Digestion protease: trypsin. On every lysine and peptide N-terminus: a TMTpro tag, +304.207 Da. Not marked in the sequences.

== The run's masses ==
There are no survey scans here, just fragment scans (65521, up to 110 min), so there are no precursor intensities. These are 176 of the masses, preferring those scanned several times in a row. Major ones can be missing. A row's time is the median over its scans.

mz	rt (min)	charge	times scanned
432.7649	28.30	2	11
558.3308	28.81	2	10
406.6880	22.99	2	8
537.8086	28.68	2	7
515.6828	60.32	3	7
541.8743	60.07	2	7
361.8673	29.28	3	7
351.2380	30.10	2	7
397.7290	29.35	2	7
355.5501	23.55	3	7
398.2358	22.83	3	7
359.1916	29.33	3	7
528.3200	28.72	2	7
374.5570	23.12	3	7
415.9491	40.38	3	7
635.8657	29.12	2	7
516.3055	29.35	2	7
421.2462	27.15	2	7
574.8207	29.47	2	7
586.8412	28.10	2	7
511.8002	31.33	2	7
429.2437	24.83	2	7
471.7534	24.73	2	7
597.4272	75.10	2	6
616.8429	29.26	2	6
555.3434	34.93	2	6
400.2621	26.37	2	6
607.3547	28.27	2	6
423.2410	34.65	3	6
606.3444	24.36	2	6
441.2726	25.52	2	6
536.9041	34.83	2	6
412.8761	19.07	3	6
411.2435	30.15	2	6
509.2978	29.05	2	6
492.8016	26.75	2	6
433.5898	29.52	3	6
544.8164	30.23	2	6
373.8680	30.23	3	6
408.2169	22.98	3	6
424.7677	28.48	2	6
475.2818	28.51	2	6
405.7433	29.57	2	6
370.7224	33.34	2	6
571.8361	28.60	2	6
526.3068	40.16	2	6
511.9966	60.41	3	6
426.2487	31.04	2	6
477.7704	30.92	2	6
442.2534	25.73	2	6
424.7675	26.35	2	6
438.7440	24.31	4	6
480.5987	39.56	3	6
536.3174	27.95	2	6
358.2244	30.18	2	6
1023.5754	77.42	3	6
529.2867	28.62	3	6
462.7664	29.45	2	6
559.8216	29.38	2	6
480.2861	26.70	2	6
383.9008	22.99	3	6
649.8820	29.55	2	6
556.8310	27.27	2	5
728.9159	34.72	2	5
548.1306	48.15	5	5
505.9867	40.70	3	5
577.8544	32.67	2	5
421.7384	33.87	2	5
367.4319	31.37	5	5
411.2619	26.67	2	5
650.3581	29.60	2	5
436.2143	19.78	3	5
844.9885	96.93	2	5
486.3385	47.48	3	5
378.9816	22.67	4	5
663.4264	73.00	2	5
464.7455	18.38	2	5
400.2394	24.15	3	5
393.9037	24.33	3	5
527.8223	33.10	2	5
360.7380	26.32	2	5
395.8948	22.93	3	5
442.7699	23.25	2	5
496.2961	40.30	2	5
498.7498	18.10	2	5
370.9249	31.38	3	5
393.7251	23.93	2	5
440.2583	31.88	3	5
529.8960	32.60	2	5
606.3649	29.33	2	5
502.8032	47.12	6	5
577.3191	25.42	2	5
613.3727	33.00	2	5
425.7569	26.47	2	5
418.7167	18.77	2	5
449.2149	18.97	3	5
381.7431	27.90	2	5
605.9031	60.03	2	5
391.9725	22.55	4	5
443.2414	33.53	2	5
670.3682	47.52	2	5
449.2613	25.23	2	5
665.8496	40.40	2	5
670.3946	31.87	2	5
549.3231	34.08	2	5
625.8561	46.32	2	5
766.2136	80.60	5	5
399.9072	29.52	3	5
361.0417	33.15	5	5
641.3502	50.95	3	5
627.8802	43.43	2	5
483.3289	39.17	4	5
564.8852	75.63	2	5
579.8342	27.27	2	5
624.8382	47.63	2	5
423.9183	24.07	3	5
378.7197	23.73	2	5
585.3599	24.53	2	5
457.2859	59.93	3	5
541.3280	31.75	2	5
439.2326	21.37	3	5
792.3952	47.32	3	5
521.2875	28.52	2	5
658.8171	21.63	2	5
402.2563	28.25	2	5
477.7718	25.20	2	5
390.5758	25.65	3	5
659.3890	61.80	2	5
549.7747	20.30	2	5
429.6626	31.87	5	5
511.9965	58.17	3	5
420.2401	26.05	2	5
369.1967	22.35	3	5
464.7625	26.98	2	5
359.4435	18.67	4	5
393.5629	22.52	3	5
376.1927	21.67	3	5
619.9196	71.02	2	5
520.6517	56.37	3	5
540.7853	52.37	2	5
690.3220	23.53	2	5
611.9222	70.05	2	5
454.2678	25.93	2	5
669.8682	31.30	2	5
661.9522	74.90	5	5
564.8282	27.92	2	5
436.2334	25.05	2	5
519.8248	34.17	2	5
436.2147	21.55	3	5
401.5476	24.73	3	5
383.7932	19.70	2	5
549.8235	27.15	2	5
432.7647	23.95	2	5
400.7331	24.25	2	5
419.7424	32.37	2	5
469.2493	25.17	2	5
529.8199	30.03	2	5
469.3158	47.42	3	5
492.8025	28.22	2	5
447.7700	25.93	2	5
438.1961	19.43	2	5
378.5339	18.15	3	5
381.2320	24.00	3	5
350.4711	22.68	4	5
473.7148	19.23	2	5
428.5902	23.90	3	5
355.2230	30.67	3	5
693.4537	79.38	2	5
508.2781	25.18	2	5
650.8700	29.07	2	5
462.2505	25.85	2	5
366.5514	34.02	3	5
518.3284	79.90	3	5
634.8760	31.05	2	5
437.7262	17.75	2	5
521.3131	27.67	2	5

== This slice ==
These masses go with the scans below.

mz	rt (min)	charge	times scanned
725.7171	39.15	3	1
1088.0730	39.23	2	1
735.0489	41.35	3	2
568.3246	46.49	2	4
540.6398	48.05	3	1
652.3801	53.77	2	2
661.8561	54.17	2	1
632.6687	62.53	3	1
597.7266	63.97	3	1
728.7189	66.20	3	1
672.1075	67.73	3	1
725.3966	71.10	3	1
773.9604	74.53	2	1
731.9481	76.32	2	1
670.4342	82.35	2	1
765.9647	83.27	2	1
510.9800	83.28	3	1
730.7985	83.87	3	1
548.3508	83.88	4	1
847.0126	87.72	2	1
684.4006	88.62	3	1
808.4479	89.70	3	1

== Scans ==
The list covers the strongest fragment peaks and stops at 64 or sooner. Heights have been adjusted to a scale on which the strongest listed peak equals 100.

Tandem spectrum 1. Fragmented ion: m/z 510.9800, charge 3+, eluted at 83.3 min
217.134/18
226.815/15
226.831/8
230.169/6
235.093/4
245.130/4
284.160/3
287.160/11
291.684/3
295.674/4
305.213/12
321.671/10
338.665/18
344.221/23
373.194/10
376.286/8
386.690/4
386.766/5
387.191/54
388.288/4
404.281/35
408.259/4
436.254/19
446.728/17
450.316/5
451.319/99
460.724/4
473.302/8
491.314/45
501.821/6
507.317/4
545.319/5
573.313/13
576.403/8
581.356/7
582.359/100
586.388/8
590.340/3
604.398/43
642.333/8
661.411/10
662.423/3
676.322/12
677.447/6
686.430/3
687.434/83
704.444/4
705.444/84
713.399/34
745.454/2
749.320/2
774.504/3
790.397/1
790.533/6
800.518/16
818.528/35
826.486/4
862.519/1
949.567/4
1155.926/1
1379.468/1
Explained peaks: 451.319 [y1 +K], 582.359 [y2 +M], 291.684 [y2++], 713.399 [y3 +M], 826.486 [y4 +L], 404.281 [b1 +V], 491.314 [b2 +S], 604.398 [b3 +L], 705.444 [b4 +T], 818.528 [b5 +L], 949.567 [b6 +M], 473.302 [b2-H2O], 586.388 [b3-H2O], 687.434 [b4-H2O], 800.518 [b5-H2O], 376.286 [a1], 576.403 [a3], 677.447 [a4], 790.533 [a5], 245.130 [int LM], 305.213 [cleaved tag]
Top candidate: VSLTLMMK
Confidence in the match: 0.99

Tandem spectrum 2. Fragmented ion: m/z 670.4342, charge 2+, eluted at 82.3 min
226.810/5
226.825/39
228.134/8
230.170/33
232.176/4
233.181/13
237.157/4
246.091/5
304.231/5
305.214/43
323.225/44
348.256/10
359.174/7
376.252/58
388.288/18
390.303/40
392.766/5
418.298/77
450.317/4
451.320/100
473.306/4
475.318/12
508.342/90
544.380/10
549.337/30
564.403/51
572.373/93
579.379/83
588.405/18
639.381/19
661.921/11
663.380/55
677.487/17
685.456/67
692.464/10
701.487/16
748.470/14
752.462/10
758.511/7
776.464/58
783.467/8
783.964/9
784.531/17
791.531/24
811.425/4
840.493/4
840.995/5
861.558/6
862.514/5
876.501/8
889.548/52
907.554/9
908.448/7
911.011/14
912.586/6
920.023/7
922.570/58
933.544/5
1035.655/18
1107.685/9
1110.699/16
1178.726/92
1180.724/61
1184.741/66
Explained peaks: 451.320 [y1 +K], 639.381 [y3 +GM], 752.462 [y4 +L], 922.570 [y6 +GL], 418.298 [b1 +L], 475.318 [b2 +G], 588.405 [b3 +L], 701.487 [b4 +L], 758.511 [b5 +G], 889.548 [b6 +M], 390.303 [a1], 861.558 [a6], 661.921 [prec-NH3++], 305.214 [cleaved tag]
Top candidate: LGLLGMK
Confidence in the match: 0.70

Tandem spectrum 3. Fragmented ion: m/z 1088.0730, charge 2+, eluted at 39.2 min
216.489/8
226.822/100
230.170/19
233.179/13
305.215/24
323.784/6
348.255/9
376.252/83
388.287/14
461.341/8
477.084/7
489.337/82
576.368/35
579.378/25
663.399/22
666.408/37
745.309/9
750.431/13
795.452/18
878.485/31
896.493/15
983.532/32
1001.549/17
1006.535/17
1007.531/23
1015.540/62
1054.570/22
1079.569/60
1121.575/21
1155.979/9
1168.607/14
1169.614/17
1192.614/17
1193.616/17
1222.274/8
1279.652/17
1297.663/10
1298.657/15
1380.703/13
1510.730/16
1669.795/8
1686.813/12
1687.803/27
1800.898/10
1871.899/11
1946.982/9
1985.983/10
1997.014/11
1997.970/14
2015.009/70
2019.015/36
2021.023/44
Explained peaks: 579.378 [y2 +KQ], 666.408 [y3 +S], 795.452 [y4 +E], 896.493 [y5 +T], 983.532 [y6 +S], 1054.570 [y7 +A], 1168.607 [y8 +N], 1297.663 [y9 +E], 1686.813 [y13], 376.252 [b1 +A], 489.337 [b2 +I], 576.368 [b3 +S], 663.399 [b4 +S], 750.431 [b5 +S], 878.485 [b6 +Q], 1007.531 [b7 +E], 1121.575 [b8 +N], 1192.614 [b9 +A], 1279.652 [b10 +S], 1380.703 [b11 +T], 1669.795 [y13-NH3], 348.255 [a1], 461.341 [a2], 1079.569 [prec-NH3++], 305.215 [cleaved tag], 1169.614 [y8 13C], 1193.616 [b9 13C], 1298.657 [y9 13C]
Top candidate: AISSSQENASTESKQ
Confidence in the match: 0.99

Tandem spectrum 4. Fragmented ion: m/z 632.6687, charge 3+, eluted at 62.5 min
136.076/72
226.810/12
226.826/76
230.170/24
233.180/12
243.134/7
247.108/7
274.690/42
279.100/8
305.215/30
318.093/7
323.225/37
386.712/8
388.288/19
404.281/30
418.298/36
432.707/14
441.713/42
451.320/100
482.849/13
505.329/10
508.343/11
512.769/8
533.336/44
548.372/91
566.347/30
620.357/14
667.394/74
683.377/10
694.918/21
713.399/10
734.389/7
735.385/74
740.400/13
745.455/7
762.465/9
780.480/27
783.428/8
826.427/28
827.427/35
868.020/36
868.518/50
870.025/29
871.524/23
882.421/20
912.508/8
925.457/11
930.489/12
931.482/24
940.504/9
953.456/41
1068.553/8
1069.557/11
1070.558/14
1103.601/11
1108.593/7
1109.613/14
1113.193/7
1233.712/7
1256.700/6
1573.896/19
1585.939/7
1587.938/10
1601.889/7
Explained peaks: 451.320 [y1 +K], 566.347 [y2 +D], 667.394 [y3 +T], 780.480 [y4 +L], 418.298 [b1 +I], 505.329 [b2 +S], 620.357 [b3 +D], 735.385 [b4 +D], 882.421 [b5 +M[Oxidation]], 953.456 [b6 +A], 762.465 [y4-H2O], 925.457 [a6], 318.093 [int SDD], 136.076 [Imm-Y], 305.215 [cleaved tag]
Top candidate: ISDDM[Oxidation]AYLTDK
Confidence in the match: 0.99

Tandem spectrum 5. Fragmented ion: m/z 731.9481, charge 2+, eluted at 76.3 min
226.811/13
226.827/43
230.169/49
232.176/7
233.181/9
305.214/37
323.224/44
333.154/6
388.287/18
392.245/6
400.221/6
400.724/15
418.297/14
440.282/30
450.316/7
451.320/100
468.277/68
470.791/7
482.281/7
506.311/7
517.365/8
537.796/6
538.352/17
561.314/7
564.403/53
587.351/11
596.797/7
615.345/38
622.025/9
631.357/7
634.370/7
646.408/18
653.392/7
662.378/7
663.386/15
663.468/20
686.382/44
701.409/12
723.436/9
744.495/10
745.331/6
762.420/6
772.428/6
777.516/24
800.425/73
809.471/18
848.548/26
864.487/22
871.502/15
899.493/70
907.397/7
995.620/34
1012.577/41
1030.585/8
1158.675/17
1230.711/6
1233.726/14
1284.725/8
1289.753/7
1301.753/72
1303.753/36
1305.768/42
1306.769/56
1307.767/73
Explained peaks: 451.320 [y1 +K], 564.403 [y2 +L], 663.468 [y3 +V], 777.516 [y4 +N], 848.548 [y5 +A], 995.620 [y6 +F], 468.277 [b1 +Y], 615.345 [b2 +F], 686.382 [b3 +A], 800.425 [b4 +N], 899.493 [b5 +V], 1012.577 [b6 +L], 440.282 [a1], 587.351 [a2], 772.428 [a4], 871.502 [a5], 723.436 [prec-NH3++], 333.154 [int FAN], 305.214 [cleaved tag]
Top candidate: YFANVLK
Confidence in the match: 0.99

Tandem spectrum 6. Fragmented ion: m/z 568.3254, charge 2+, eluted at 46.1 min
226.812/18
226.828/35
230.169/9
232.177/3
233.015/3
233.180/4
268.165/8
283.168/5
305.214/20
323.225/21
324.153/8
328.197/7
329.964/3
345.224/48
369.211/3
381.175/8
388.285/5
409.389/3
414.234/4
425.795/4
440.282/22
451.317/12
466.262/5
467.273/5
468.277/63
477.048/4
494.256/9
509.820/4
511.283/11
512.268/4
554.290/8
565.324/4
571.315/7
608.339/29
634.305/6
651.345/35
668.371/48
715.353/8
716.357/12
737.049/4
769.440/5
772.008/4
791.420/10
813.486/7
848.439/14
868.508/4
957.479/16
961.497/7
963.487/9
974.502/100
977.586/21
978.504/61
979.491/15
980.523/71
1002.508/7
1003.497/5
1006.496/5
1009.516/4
Explained peaks: 345.224 [y3 +GIR], 571.315 [y5 +PE], 668.371 [y6 +P], 468.277 [b1 +Y], 565.324 [b2 +P], 791.420 [b4 +PE], 848.439 [b5 +G], 328.197 [y3-NH3], 554.290 [y5-NH3], 651.345 [y6-NH3], 440.282 [a1], 324.153 [int PPE], 381.175 [int PPEG], 494.256 [int PPEGI], 305.214 [cleaved tag]
Top candidate: YPPEGIR
Confidence in the match: 0.85

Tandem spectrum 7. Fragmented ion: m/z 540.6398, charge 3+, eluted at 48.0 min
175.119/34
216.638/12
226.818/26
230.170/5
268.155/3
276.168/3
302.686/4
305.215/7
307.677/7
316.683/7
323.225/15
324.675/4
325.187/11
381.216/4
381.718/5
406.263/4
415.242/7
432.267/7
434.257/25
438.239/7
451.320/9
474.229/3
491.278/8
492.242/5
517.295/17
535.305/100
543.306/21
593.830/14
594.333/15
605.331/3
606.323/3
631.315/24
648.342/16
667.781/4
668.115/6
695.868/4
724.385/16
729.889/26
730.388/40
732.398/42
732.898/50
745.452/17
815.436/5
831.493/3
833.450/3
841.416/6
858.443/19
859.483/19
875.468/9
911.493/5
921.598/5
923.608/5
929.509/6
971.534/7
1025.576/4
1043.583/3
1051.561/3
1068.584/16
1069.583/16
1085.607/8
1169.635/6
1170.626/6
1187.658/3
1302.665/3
Explained peaks: 175.119 [y1 +R], 432.267 [y3 +TR], 216.638 [y3++], 648.342 [y5 +SE], 324.675 [y5++], 381.216 [y6++ +L], 875.468 [y7 +N], 438.239 [y7++], 1085.607 [y9 +PL], 543.306 [y9++], 593.830 [y10++ +T], 434.257 [b1 +E], 535.305 [b2 +T], 859.483 [b5 +PLN], 415.242 [y3-NH3], 631.315 [y5-NH3], 858.443 [y7-NH3], 971.534 [y8-NH3], 1068.584 [y9-NH3], 1169.635 [y10-NH3], 517.295 [b2-H2O], 1170.626 [b8-H2O], 406.263 [a1], 831.493 [a5], 325.187 [int PLN], 474.229 [int SETR], 305.215 [cleaved tag], 594.333 [y10++ 13C], 1069.583 [y9-NH3 13C]
Top candidate: ETPLNLSETRR
Confidence in the match: 0.99

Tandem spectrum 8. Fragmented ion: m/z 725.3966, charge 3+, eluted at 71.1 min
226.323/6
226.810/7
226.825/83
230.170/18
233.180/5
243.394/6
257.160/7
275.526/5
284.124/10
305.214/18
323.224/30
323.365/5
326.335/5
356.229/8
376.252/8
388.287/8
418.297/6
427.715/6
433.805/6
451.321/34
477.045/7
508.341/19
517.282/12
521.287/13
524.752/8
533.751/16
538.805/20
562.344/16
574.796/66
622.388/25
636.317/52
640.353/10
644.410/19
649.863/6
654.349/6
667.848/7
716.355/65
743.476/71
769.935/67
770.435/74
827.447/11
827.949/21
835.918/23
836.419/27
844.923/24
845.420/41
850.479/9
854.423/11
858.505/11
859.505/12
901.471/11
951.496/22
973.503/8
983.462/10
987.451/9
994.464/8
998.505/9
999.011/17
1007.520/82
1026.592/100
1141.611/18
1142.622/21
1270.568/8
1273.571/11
Explained peaks: 644.410 [y6], 743.476 [y7 +V], 858.505 [y8 +D], 1026.592 [y10 +PA], 1141.611 [y11 +D], 769.935 [y14++ +QLR], 827.447 [y15++ +D], 521.287 [b2 +SE], 636.317 [b3 +D], 517.282 [b6++ +QLR], 574.796 [b7++ +D], 716.355 [b10++ +PAD], 844.923 [b13++ +VAS], 901.471 [b14++ +L], 257.160 [y2-NH3], 356.229 [y3-NH3], 640.353 [y12-H2O++], 835.918 [b13-H2O++], 284.124 [int DPA], 305.214 [cleaved tag], 770.435 [y14++ 13C], 827.949 [y15++ 13C], 836.419 [b13-H2O++ 13C], 845.420 [b13++ 13C], 859.505 [y8 13C], 1142.622 [y11 13C]
Top candidate: SEDQLRDPADVASLVVR
Confidence in the match: 0.99

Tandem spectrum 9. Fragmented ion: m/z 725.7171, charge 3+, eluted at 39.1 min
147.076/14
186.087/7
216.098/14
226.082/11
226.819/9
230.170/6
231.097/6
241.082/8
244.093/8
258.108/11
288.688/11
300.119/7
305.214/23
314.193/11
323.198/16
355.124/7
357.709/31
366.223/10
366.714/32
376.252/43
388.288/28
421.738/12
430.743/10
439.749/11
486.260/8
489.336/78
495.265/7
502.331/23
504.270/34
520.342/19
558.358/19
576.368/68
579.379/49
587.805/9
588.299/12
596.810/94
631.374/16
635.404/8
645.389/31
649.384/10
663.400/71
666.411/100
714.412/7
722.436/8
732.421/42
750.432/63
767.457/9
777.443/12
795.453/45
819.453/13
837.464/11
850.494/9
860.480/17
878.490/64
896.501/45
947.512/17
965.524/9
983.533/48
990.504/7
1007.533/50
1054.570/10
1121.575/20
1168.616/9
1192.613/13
Same neutral mass as scan 3, in a different charge state and at about the same time. The peaks in common include that scan's b9, y2, y3, y4, y5, y6, y7 and y8.
Explained peaks: 147.076 [y1 +Q], 579.379 [y2 +K], 666.411 [y3 +S], 795.453 [y4 +E], 896.501 [y5 +T], 983.533 [y6 +S], 1054.570 [y7 +A], 1168.616 [y8 +N], 376.252 [b1 +A], 489.336 [b2 +I], 576.368 [b3 +S], 663.400 [b4 +S], 750.432 [b5 +S], 878.490 [b6 +Q], 1007.533 [b7 +E], 1121.575 [b8 +N], 1192.613 [b9 +A], 649.384 [y3-NH3], 777.443 [y4-H2O], 439.749 [y5-H2O++], 965.524 [y6-H2O], 558.358 [b3-H2O], 645.389 [b4-H2O], 732.421 [b5-H2O], 860.480 [b6-H2O], 990.504 [b7-NH3], 635.404 [a4], 722.436 [a5], 850.494 [a6], 186.087 [int NA], 216.098 [int SQ], 226.082 [int EN-H2O], 231.097 [int TE], 244.093 [int EN], 258.108 [int QE], 502.331 [int SK-H2O], 520.342 [int SK], 305.214 [cleaved tag]
Top candidate: AISSSQENASTESKQ
Confidence in the match: 0.99

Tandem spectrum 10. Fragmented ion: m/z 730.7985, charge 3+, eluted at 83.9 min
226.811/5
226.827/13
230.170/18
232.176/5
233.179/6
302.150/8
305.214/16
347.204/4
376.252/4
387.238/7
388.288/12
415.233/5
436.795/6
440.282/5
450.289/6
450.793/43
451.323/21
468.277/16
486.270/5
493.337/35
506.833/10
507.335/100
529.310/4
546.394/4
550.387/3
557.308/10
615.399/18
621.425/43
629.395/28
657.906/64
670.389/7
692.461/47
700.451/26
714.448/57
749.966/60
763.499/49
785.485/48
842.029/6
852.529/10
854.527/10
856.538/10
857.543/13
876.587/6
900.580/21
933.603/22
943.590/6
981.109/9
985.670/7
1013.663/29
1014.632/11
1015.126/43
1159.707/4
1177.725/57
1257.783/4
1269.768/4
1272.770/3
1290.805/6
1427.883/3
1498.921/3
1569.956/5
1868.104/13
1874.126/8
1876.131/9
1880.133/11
Explained peaks: 451.323 [y1 +K], 621.425 [y3 +IG], 692.461 [y4 +A], 763.499 [y5 +A], 876.587 [y6 +I], 933.603 [y7 +G], 1177.725 [y9 +PF], 1290.805 [y10 +I], 468.277 [b1 +Y], 900.580 [b2 +K], 450.793 [b2++], 1013.663 [b3 +I], 507.335 [b3++], 1257.783 [b5 +PF], 629.395 [b5++], 657.906 [b6++ +G], 1427.883 [b7 +I], 714.448 [b7++], 1498.921 [b8 +A], 749.966 [b8++], 1569.956 [b9 +A], 785.485 [b9++], 842.029 [b10++ +I], 440.282 [a1], 985.670 [a3], 302.150 [int PFG], 415.233 [int IPFG], 486.270 [int PFGIA], 546.394 [int KI], 557.308 [int PFGIAA], 305.214 [cleaved tag]
Top candidate: YKIPFGIAAIGK
Confidence in the match: 0.99

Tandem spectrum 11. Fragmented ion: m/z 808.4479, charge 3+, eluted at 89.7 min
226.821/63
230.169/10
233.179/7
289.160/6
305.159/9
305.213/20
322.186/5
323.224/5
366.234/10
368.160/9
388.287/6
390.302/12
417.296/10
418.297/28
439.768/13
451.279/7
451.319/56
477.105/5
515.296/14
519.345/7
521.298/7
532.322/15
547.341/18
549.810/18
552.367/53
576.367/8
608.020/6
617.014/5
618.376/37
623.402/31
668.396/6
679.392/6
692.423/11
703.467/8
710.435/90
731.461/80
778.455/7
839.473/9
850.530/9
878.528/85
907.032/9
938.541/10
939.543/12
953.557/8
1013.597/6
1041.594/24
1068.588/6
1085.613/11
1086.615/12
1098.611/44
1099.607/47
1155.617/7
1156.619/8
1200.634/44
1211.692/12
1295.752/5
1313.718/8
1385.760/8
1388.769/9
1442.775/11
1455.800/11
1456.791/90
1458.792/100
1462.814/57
Explained peaks: 451.319 [y1 +K], 552.367 [y2 +T], 623.402 [y3 +A], 710.435 [y4 +S], 953.557 [y7 +GSV], 1068.588 [y8 +D], 1155.617 [y9 +S], 418.297 [b1 +L], 547.341 [b2 +E], 618.376 [b3 +A], 731.461 [b4 +L], 878.528 [b5 +F], 1041.594 [b6 +Y], 1098.611 [b7 +G], 1211.692 [b8 +L], 692.423 [y4-H2O], 439.768 [y6-H2O++], 390.302 [a1], 519.345 [a2], 703.467 [a4], 850.530 [a5], 1013.597 [a6], 368.160 [int FYG], 305.213 [cleaved tag], 1099.607 [b7 13C], 1156.619 [y9 13C]
Top candidate: LEALFYGLGSDGSVSATK
Confidence in the match: 0.99

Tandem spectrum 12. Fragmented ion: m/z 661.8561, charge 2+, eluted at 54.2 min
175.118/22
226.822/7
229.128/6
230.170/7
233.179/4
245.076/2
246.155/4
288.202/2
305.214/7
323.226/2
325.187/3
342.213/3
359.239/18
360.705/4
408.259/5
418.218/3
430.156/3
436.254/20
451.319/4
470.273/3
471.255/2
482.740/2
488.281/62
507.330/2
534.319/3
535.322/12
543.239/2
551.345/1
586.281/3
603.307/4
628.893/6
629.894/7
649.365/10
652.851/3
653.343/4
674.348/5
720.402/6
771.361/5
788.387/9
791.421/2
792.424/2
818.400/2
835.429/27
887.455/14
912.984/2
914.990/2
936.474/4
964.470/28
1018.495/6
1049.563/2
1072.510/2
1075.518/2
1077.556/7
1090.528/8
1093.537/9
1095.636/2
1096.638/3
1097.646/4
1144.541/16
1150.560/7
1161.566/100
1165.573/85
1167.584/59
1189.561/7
Explained peaks: 175.118 [y1 +R], 246.155 [y2 +A], 359.239 [y3 +L], 488.281 [y4 +E], 603.307 [y5 +D], 674.348 [y6 +A], 788.387 [y7 +N], 887.455 [y8 +V], 436.254 [b1 +M], 535.322 [b2 +V], 649.365 [b3 +N], 720.402 [b4 +A], 835.429 [b5 +D], 964.470 [b6 +E], 1077.556 [b7 +L], 229.128 [y2-NH3], 342.213 [y3-NH3], 470.273 [y4-H2O], 471.255 [y4-NH3], 586.281 [y5-NH3], 771.361 [y7-NH3], 818.400 [b5-NH3], 408.259 [a1], 507.330 [a2], 936.474 [a6], 1049.563 [a7], 652.851 [prec-H2O++], 653.343 [prec-NH3++], 245.076 [int DE], 430.156 [int NADE], 305.214 [cleaved tag]
Top candidate: MVNADELAR
Confidence in the match: 0.99

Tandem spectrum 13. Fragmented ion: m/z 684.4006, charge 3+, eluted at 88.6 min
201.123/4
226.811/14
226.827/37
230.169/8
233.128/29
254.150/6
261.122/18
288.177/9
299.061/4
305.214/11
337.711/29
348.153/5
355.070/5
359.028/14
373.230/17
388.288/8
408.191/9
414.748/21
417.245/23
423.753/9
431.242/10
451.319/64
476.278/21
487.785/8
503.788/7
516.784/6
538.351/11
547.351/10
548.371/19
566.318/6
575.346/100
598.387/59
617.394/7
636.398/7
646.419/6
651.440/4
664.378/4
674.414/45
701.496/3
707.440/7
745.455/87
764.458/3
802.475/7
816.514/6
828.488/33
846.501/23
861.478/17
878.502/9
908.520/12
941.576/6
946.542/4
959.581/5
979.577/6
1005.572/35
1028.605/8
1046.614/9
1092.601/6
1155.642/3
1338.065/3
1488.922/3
Explained peaks: 451.319 [y1 +K], 598.387 [y2 +F], 373.230 [y3++ +F], 908.520 [y4 +Y], 1005.572 [y5 +P], 1092.601 [y6 +S], 476.278 [b2 +GN], 575.346 [b3 +V], 674.414 [b4 +V], 745.455 [b5 +A], 846.501 [b6 +T], 959.581 [b7 +L], 1046.614 [b8 +S], 828.488 [b6-H2O], 941.576 [b7-H2O], 1028.605 [b8-H2O], 547.351 [a3], 646.419 [a4], 201.123 [int LS], 233.128 [int PY-CO], 261.122 [int PY], 348.153 [int SPY], 408.191 [int PYF], 305.214 [cleaved tag]
Top candidate: GNVVATLSPYFFK
Confidence in the match: 0.99

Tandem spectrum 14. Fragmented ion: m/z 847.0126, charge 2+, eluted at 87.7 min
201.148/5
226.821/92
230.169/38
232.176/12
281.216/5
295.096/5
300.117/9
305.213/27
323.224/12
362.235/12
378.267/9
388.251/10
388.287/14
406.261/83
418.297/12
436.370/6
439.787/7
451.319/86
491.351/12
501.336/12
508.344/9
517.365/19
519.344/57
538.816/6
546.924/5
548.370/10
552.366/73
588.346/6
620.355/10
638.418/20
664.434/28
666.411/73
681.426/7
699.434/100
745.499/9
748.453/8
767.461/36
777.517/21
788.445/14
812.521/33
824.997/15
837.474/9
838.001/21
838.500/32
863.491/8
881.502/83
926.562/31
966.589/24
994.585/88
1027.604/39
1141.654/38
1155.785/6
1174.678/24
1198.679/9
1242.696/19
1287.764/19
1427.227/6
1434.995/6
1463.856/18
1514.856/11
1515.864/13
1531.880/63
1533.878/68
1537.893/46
Explained peaks: 451.319 [y1 +K], 552.366 [y2 +T], 699.434 [y3 +F], 812.521 [y4 +I], 926.562 [y5 +N], 1027.604 [y6 +T], 1174.678 [y7 +F], 1287.764 [y8 +L], 406.261 [b1 +T], 519.344 [b2 +L], 666.411 [b3 +F], 767.461 [b4 +T], 881.502 [b5 +N], 994.585 [b6 +I], 1141.654 [b7 +F], 1242.696 [b8 +T], 681.426 [y3-H2O], 501.336 [b2-H2O], 863.491 [b5-H2O], 378.267 [a1], 491.351 [a2], 638.418 [a3], 966.589 [a6], 838.001 [prec-H2O++], 838.500 [prec-NH3++], 305.213 [cleaved tag]
Top candidate: TLFTNIFTK
Confidence in the match: 0.99

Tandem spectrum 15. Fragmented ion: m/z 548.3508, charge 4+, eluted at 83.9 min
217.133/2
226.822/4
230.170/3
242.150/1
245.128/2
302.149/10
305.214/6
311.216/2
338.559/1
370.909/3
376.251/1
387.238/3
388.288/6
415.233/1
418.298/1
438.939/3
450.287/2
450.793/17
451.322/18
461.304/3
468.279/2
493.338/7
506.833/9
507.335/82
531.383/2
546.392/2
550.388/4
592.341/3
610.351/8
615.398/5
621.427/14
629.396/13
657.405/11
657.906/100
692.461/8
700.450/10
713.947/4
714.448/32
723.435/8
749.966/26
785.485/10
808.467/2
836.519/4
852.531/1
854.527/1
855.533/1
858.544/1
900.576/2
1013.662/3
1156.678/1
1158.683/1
Same neutral mass as scan 10, in a different charge state and at about the same time. The peaks in common include that scan's b5++, b6++, b7++, b8++, b9++, y1, y3 and y4.
Explained peaks: 451.322 [y1 +K], 621.427 [y3 +IG], 311.216 [y3++], 692.461 [y4 +A], 468.279 [b1 +Y], 900.576 [b2 +K], 450.793 [b2++], 1013.662 [b3 +I], 507.335 [b3++], 629.396 [b5++ +PF], 657.906 [b6++ +G], 714.448 [b7++ +I], 749.966 [b8++ +A], 785.485 [b9++ +A], 217.133 [int PF-CO], 242.150 [int GIA], 245.128 [int PF], 302.149 [int PFG], 415.233 [int IPFG], 546.392 [int KI], 305.214 [cleaved tag]
Top candidate: YKIPFGIAAIGK
Confidence in the match: 0.99

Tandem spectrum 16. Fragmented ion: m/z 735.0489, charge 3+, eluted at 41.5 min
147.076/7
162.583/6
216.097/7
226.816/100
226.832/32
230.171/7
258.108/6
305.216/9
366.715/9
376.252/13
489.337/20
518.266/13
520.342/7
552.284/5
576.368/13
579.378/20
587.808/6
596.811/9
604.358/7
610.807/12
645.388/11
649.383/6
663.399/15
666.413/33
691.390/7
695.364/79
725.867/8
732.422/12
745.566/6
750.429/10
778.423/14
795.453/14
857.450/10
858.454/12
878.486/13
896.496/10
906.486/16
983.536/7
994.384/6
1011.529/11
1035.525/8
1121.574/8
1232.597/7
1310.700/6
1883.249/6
Explained peaks: 147.076 [y1 +Q], 579.378 [y2 +K], 666.413 [y3 +S], 795.453 [y4 +E], 896.496 [y5 +T], 1011.529 [y6 +S[Formyl]], 376.252 [b1 +A], 489.337 [b2 +I], 576.368 [b3 +S], 663.399 [b4 +S], 750.429 [b5 +S], 878.486 [b6 +Q], 1121.574 [b8 +EN], 649.383 [y3-NH3], 778.423 [y4-NH3], 645.388 [b4-H2O], 732.422 [b5-H2O], 305.216 [cleaved tag]
Top candidate: AISSSQENAS[Formyl]TESKQ
Confidence in the match: 0.45
Other possibilities: AISSS[Formyl]QENASTESKQ (confidence 0.15)
The site of the modification is ambiguous.

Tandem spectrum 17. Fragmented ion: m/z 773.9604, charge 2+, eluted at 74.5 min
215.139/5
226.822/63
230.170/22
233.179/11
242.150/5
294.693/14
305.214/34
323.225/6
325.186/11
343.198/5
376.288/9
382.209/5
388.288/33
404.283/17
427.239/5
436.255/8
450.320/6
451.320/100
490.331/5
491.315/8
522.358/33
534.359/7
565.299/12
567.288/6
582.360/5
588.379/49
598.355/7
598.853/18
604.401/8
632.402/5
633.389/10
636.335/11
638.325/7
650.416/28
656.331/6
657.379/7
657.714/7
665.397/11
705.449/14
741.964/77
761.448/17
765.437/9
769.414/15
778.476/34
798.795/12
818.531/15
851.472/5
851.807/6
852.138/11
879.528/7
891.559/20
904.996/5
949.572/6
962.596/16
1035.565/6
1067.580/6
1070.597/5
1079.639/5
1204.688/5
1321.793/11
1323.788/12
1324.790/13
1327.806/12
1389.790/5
Relative to scan 1, the neutral mass is about 15.99 Da heavier. Recurring here: that scan's b1, b2, b3, b4, b5, b6 and y1. Shifted by that mass: scan 1's y2 to 598.355.
Explained peaks: 451.320 [y1 +K], 598.355 [y2 +M[Oxidation]], 404.283 [b1 +V], 491.315 [b2 +S], 604.401 [b3 +L], 705.449 [b4 +T], 818.531 [b5 +L], 949.572 [b6 +M], 534.359 [y2-CH4SO], 665.397 [y3-CH4SO], 879.528 [y5-CH4SO], 1079.639 [y7-CH4SO], 376.288 [a1], 741.964 [prec-CH4SO++], 305.214 [cleaved tag]
Top candidate: VSLTLMM[Oxidation]K
Confidence in the match: 0.90
Other possibilities: VSLTLM[Oxidation]MK (confidence 0.10)
The site of the modification is ambiguous.

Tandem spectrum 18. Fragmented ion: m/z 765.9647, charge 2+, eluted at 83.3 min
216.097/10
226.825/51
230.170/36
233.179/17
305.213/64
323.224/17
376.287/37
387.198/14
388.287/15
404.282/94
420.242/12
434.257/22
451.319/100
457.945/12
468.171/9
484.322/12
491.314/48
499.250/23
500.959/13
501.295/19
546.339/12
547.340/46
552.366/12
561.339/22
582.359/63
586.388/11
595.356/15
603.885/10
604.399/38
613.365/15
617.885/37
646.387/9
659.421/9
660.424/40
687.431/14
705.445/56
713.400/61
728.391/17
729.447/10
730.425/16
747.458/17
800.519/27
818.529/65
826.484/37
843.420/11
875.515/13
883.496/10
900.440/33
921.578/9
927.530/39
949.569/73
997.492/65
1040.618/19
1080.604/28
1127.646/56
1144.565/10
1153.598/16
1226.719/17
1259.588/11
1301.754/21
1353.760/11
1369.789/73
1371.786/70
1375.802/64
The same neutral mass as scan 1, in a different charge state and at about the same time. Recurring here: that scan's b3, b4, b5, b6, y1, y2, y3 and y4.
Explained peaks: 451.319 [y1 +K], 582.359 [y2 +M], 713.400 [y3 +M], 826.484 [y4 +L], 927.530 [y5 +T], 1040.618 [y6 +L], 1127.646 [y7 +S], 404.282 [b1 +V], 491.314 [b2 +S], 604.399 [b3 +L], 705.445 [b4 +T], 818.529 [b5 +L], 949.569 [b6 +M], 1080.604 [b7 +M], 586.388 [b3-H2O], 687.431 [b4-H2O], 800.519 [b5-H2O], 376.287 [a1], 921.578 [a6], 305.213 [cleaved tag]
Top candidate: VSLTLMMK
Confidence in the match: 0.99

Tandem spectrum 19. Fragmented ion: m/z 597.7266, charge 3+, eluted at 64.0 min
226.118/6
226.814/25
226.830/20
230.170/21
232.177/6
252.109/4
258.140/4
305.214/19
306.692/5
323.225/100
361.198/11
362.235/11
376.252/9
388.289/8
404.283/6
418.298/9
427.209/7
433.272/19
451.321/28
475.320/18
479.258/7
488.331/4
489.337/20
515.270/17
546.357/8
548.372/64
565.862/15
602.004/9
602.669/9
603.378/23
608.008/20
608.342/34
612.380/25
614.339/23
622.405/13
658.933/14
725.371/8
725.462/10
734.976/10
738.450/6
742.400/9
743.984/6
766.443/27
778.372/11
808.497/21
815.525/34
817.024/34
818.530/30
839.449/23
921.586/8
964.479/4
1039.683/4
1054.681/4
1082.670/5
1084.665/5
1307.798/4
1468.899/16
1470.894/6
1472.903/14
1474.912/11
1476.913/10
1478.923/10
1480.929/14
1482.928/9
Explained peaks: nothing assigned
Top candidate: unassigned

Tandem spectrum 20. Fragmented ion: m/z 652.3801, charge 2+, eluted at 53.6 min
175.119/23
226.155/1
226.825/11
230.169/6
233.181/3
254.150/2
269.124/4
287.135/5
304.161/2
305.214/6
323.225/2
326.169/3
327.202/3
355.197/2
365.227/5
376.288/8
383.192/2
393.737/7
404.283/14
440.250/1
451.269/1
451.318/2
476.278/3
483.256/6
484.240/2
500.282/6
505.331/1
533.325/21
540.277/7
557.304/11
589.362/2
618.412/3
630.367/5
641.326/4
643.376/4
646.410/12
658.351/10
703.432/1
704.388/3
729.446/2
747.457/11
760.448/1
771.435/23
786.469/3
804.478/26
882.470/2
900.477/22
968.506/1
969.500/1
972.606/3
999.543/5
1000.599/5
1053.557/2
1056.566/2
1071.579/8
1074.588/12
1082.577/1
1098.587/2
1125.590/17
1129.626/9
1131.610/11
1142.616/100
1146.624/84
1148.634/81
Explained peaks: 175.119 [y1 +R], 304.161 [y2 +E], 500.282 [y4 +PV], 557.304 [y5 +G], 658.351 [y6 +T], 771.435 [y7 +I], 900.477 [y8 +E], 404.283 [b1 +V], 533.325 [b2 +E], 646.410 [b3 +I], 747.457 [b4 +T], 804.478 [b5 +G], 1000.599 [b7 +PV], 287.135 [y2-NH3], 483.256 [y4-NH3], 540.277 [y5-NH3], 641.326 [y6-NH3], 882.470 [y8-H2O], 729.446 [b4-H2O], 786.469 [b5-H2O], 376.288 [a1], 505.331 [a2], 618.412 [a3], 972.606 [a7], 643.376 [prec-H2O++], 254.150 [int GPV], 326.169 [int PVE], 355.197 [int TGPV], 383.192 [int GPVE], 305.214 [cleaved tag]
Top candidate: VEITGPVER
Confidence in the match: 0.99

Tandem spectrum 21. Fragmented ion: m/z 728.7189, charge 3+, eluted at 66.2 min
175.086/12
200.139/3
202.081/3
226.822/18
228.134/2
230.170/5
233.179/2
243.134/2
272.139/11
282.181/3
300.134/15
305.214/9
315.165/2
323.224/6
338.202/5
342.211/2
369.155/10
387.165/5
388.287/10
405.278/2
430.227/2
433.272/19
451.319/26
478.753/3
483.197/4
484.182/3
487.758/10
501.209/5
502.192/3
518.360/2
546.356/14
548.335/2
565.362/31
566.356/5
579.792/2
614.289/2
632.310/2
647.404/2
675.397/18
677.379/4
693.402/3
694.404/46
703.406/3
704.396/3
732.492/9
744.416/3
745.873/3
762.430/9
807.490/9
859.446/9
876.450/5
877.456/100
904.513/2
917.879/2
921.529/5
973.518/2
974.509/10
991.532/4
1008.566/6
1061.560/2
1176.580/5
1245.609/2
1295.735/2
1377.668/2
Explained peaks: 451.319 [y1 +K], 565.362 [y2 +N], 694.404 [y3 +E], 807.490 [y4 +I], 921.529 [y5 +N], 1008.566 [y6 +S], 433.272 [b1 +Q], 546.356 [b2 +L], 675.397 [b3 +E], 762.430 [b4 +S], 877.456 [b5 +D], 974.509 [b6 +P], 1176.580 [b7 +W[Oxidation]], 1377.668 [b9 +SN], 548.335 [y2-NH3], 677.379 [y3-NH3], 904.513 [y5-NH3], 991.532 [y6-NH3], 744.416 [b4-H2O], 859.446 [b5-H2O], 1245.609 [b8-H2O], 405.278 [a1], 518.360 [a2], 647.404 [a3], 200.139 [int NI-CO], 202.081 [int SN], 228.134 [int NI], 243.134 [int LE], 272.139 [int PW[Oxidation]-CO], 300.134 [int PW[Oxidation]], 315.165 [int SNI], 369.155 [int PW[Oxidation]S-H2O], 387.165 [int PW[Oxidation]S], 501.209 [int PW[Oxidation]SN], 502.192 [int SDPW[Oxidation]], 614.289 [int PW[Oxidation]SNI], 305.214 [cleaved tag]
Top candidate: QLESDPW[Oxidation]SNIENK
Confidence in the match: 0.90

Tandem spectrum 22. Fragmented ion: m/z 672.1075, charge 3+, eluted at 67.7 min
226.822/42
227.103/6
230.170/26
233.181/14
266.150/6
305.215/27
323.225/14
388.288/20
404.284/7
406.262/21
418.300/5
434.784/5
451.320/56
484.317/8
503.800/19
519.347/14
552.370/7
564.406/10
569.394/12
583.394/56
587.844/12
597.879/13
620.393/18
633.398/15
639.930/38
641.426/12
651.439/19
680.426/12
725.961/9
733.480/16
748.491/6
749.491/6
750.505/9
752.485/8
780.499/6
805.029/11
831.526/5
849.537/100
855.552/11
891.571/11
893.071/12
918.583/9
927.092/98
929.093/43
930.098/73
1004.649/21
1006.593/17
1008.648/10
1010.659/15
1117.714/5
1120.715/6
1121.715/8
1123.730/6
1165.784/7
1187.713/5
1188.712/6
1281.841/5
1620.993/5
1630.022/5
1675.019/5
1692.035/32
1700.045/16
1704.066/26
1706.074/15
Explained peaks: 451.320 [y1 +K], 564.406 [y2 +L], 651.439 [y3 +S], 752.485 [y4 +T], 849.537 [y5 +P], 1281.841 [y6 +K], 641.426 [y6++], 748.491 [y8++ +TL], 805.029 [y9++ +L], 406.262 [b1 +T], 519.347 [b2 +L], 620.393 [b3 +T], 733.480 [b4 +L], 1165.784 [b5 +K], 583.394 [b5++], 725.961 [b8++ +PTS], 831.526 [y5-H2O], 305.215 [cleaved tag]
Top candidate: TLTLKPTSLK
Confidence in the match: 0.99

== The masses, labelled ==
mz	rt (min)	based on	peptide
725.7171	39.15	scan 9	AISSSQENASTESKQ
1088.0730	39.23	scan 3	AISSSQENASTESKQ
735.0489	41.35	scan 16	AISSSQENAS[Formyl]TESKQ (only a guess)
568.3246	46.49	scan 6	YPPEGIR
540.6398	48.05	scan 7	ETPLNLSETRR
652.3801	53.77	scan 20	VEITGPVER
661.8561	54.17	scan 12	MVNADELAR
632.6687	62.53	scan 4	ISDDM[Oxidation]AYLTDK
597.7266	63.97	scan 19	unassigned
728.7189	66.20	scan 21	QLESDPW[Oxidation]SNIENK
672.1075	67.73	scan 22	TLTLKPTSLK
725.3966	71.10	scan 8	SEDQLRDPADVASLVVR
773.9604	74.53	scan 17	VSLTLMM[Oxidation]K (site uncertain)
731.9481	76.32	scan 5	YFANVLK
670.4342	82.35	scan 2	LGLLGMK (uncertain)
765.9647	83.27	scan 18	VSLTLMMK
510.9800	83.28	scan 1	VSLTLMMK
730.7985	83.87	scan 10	YKIPFGIAAIGK
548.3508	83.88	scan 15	YKIPFGIAAIGK
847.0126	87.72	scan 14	TLFTNIFTK
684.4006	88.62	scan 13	GNVVATLSPYFFK
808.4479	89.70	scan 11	LEALFYGLGSDGSVSATK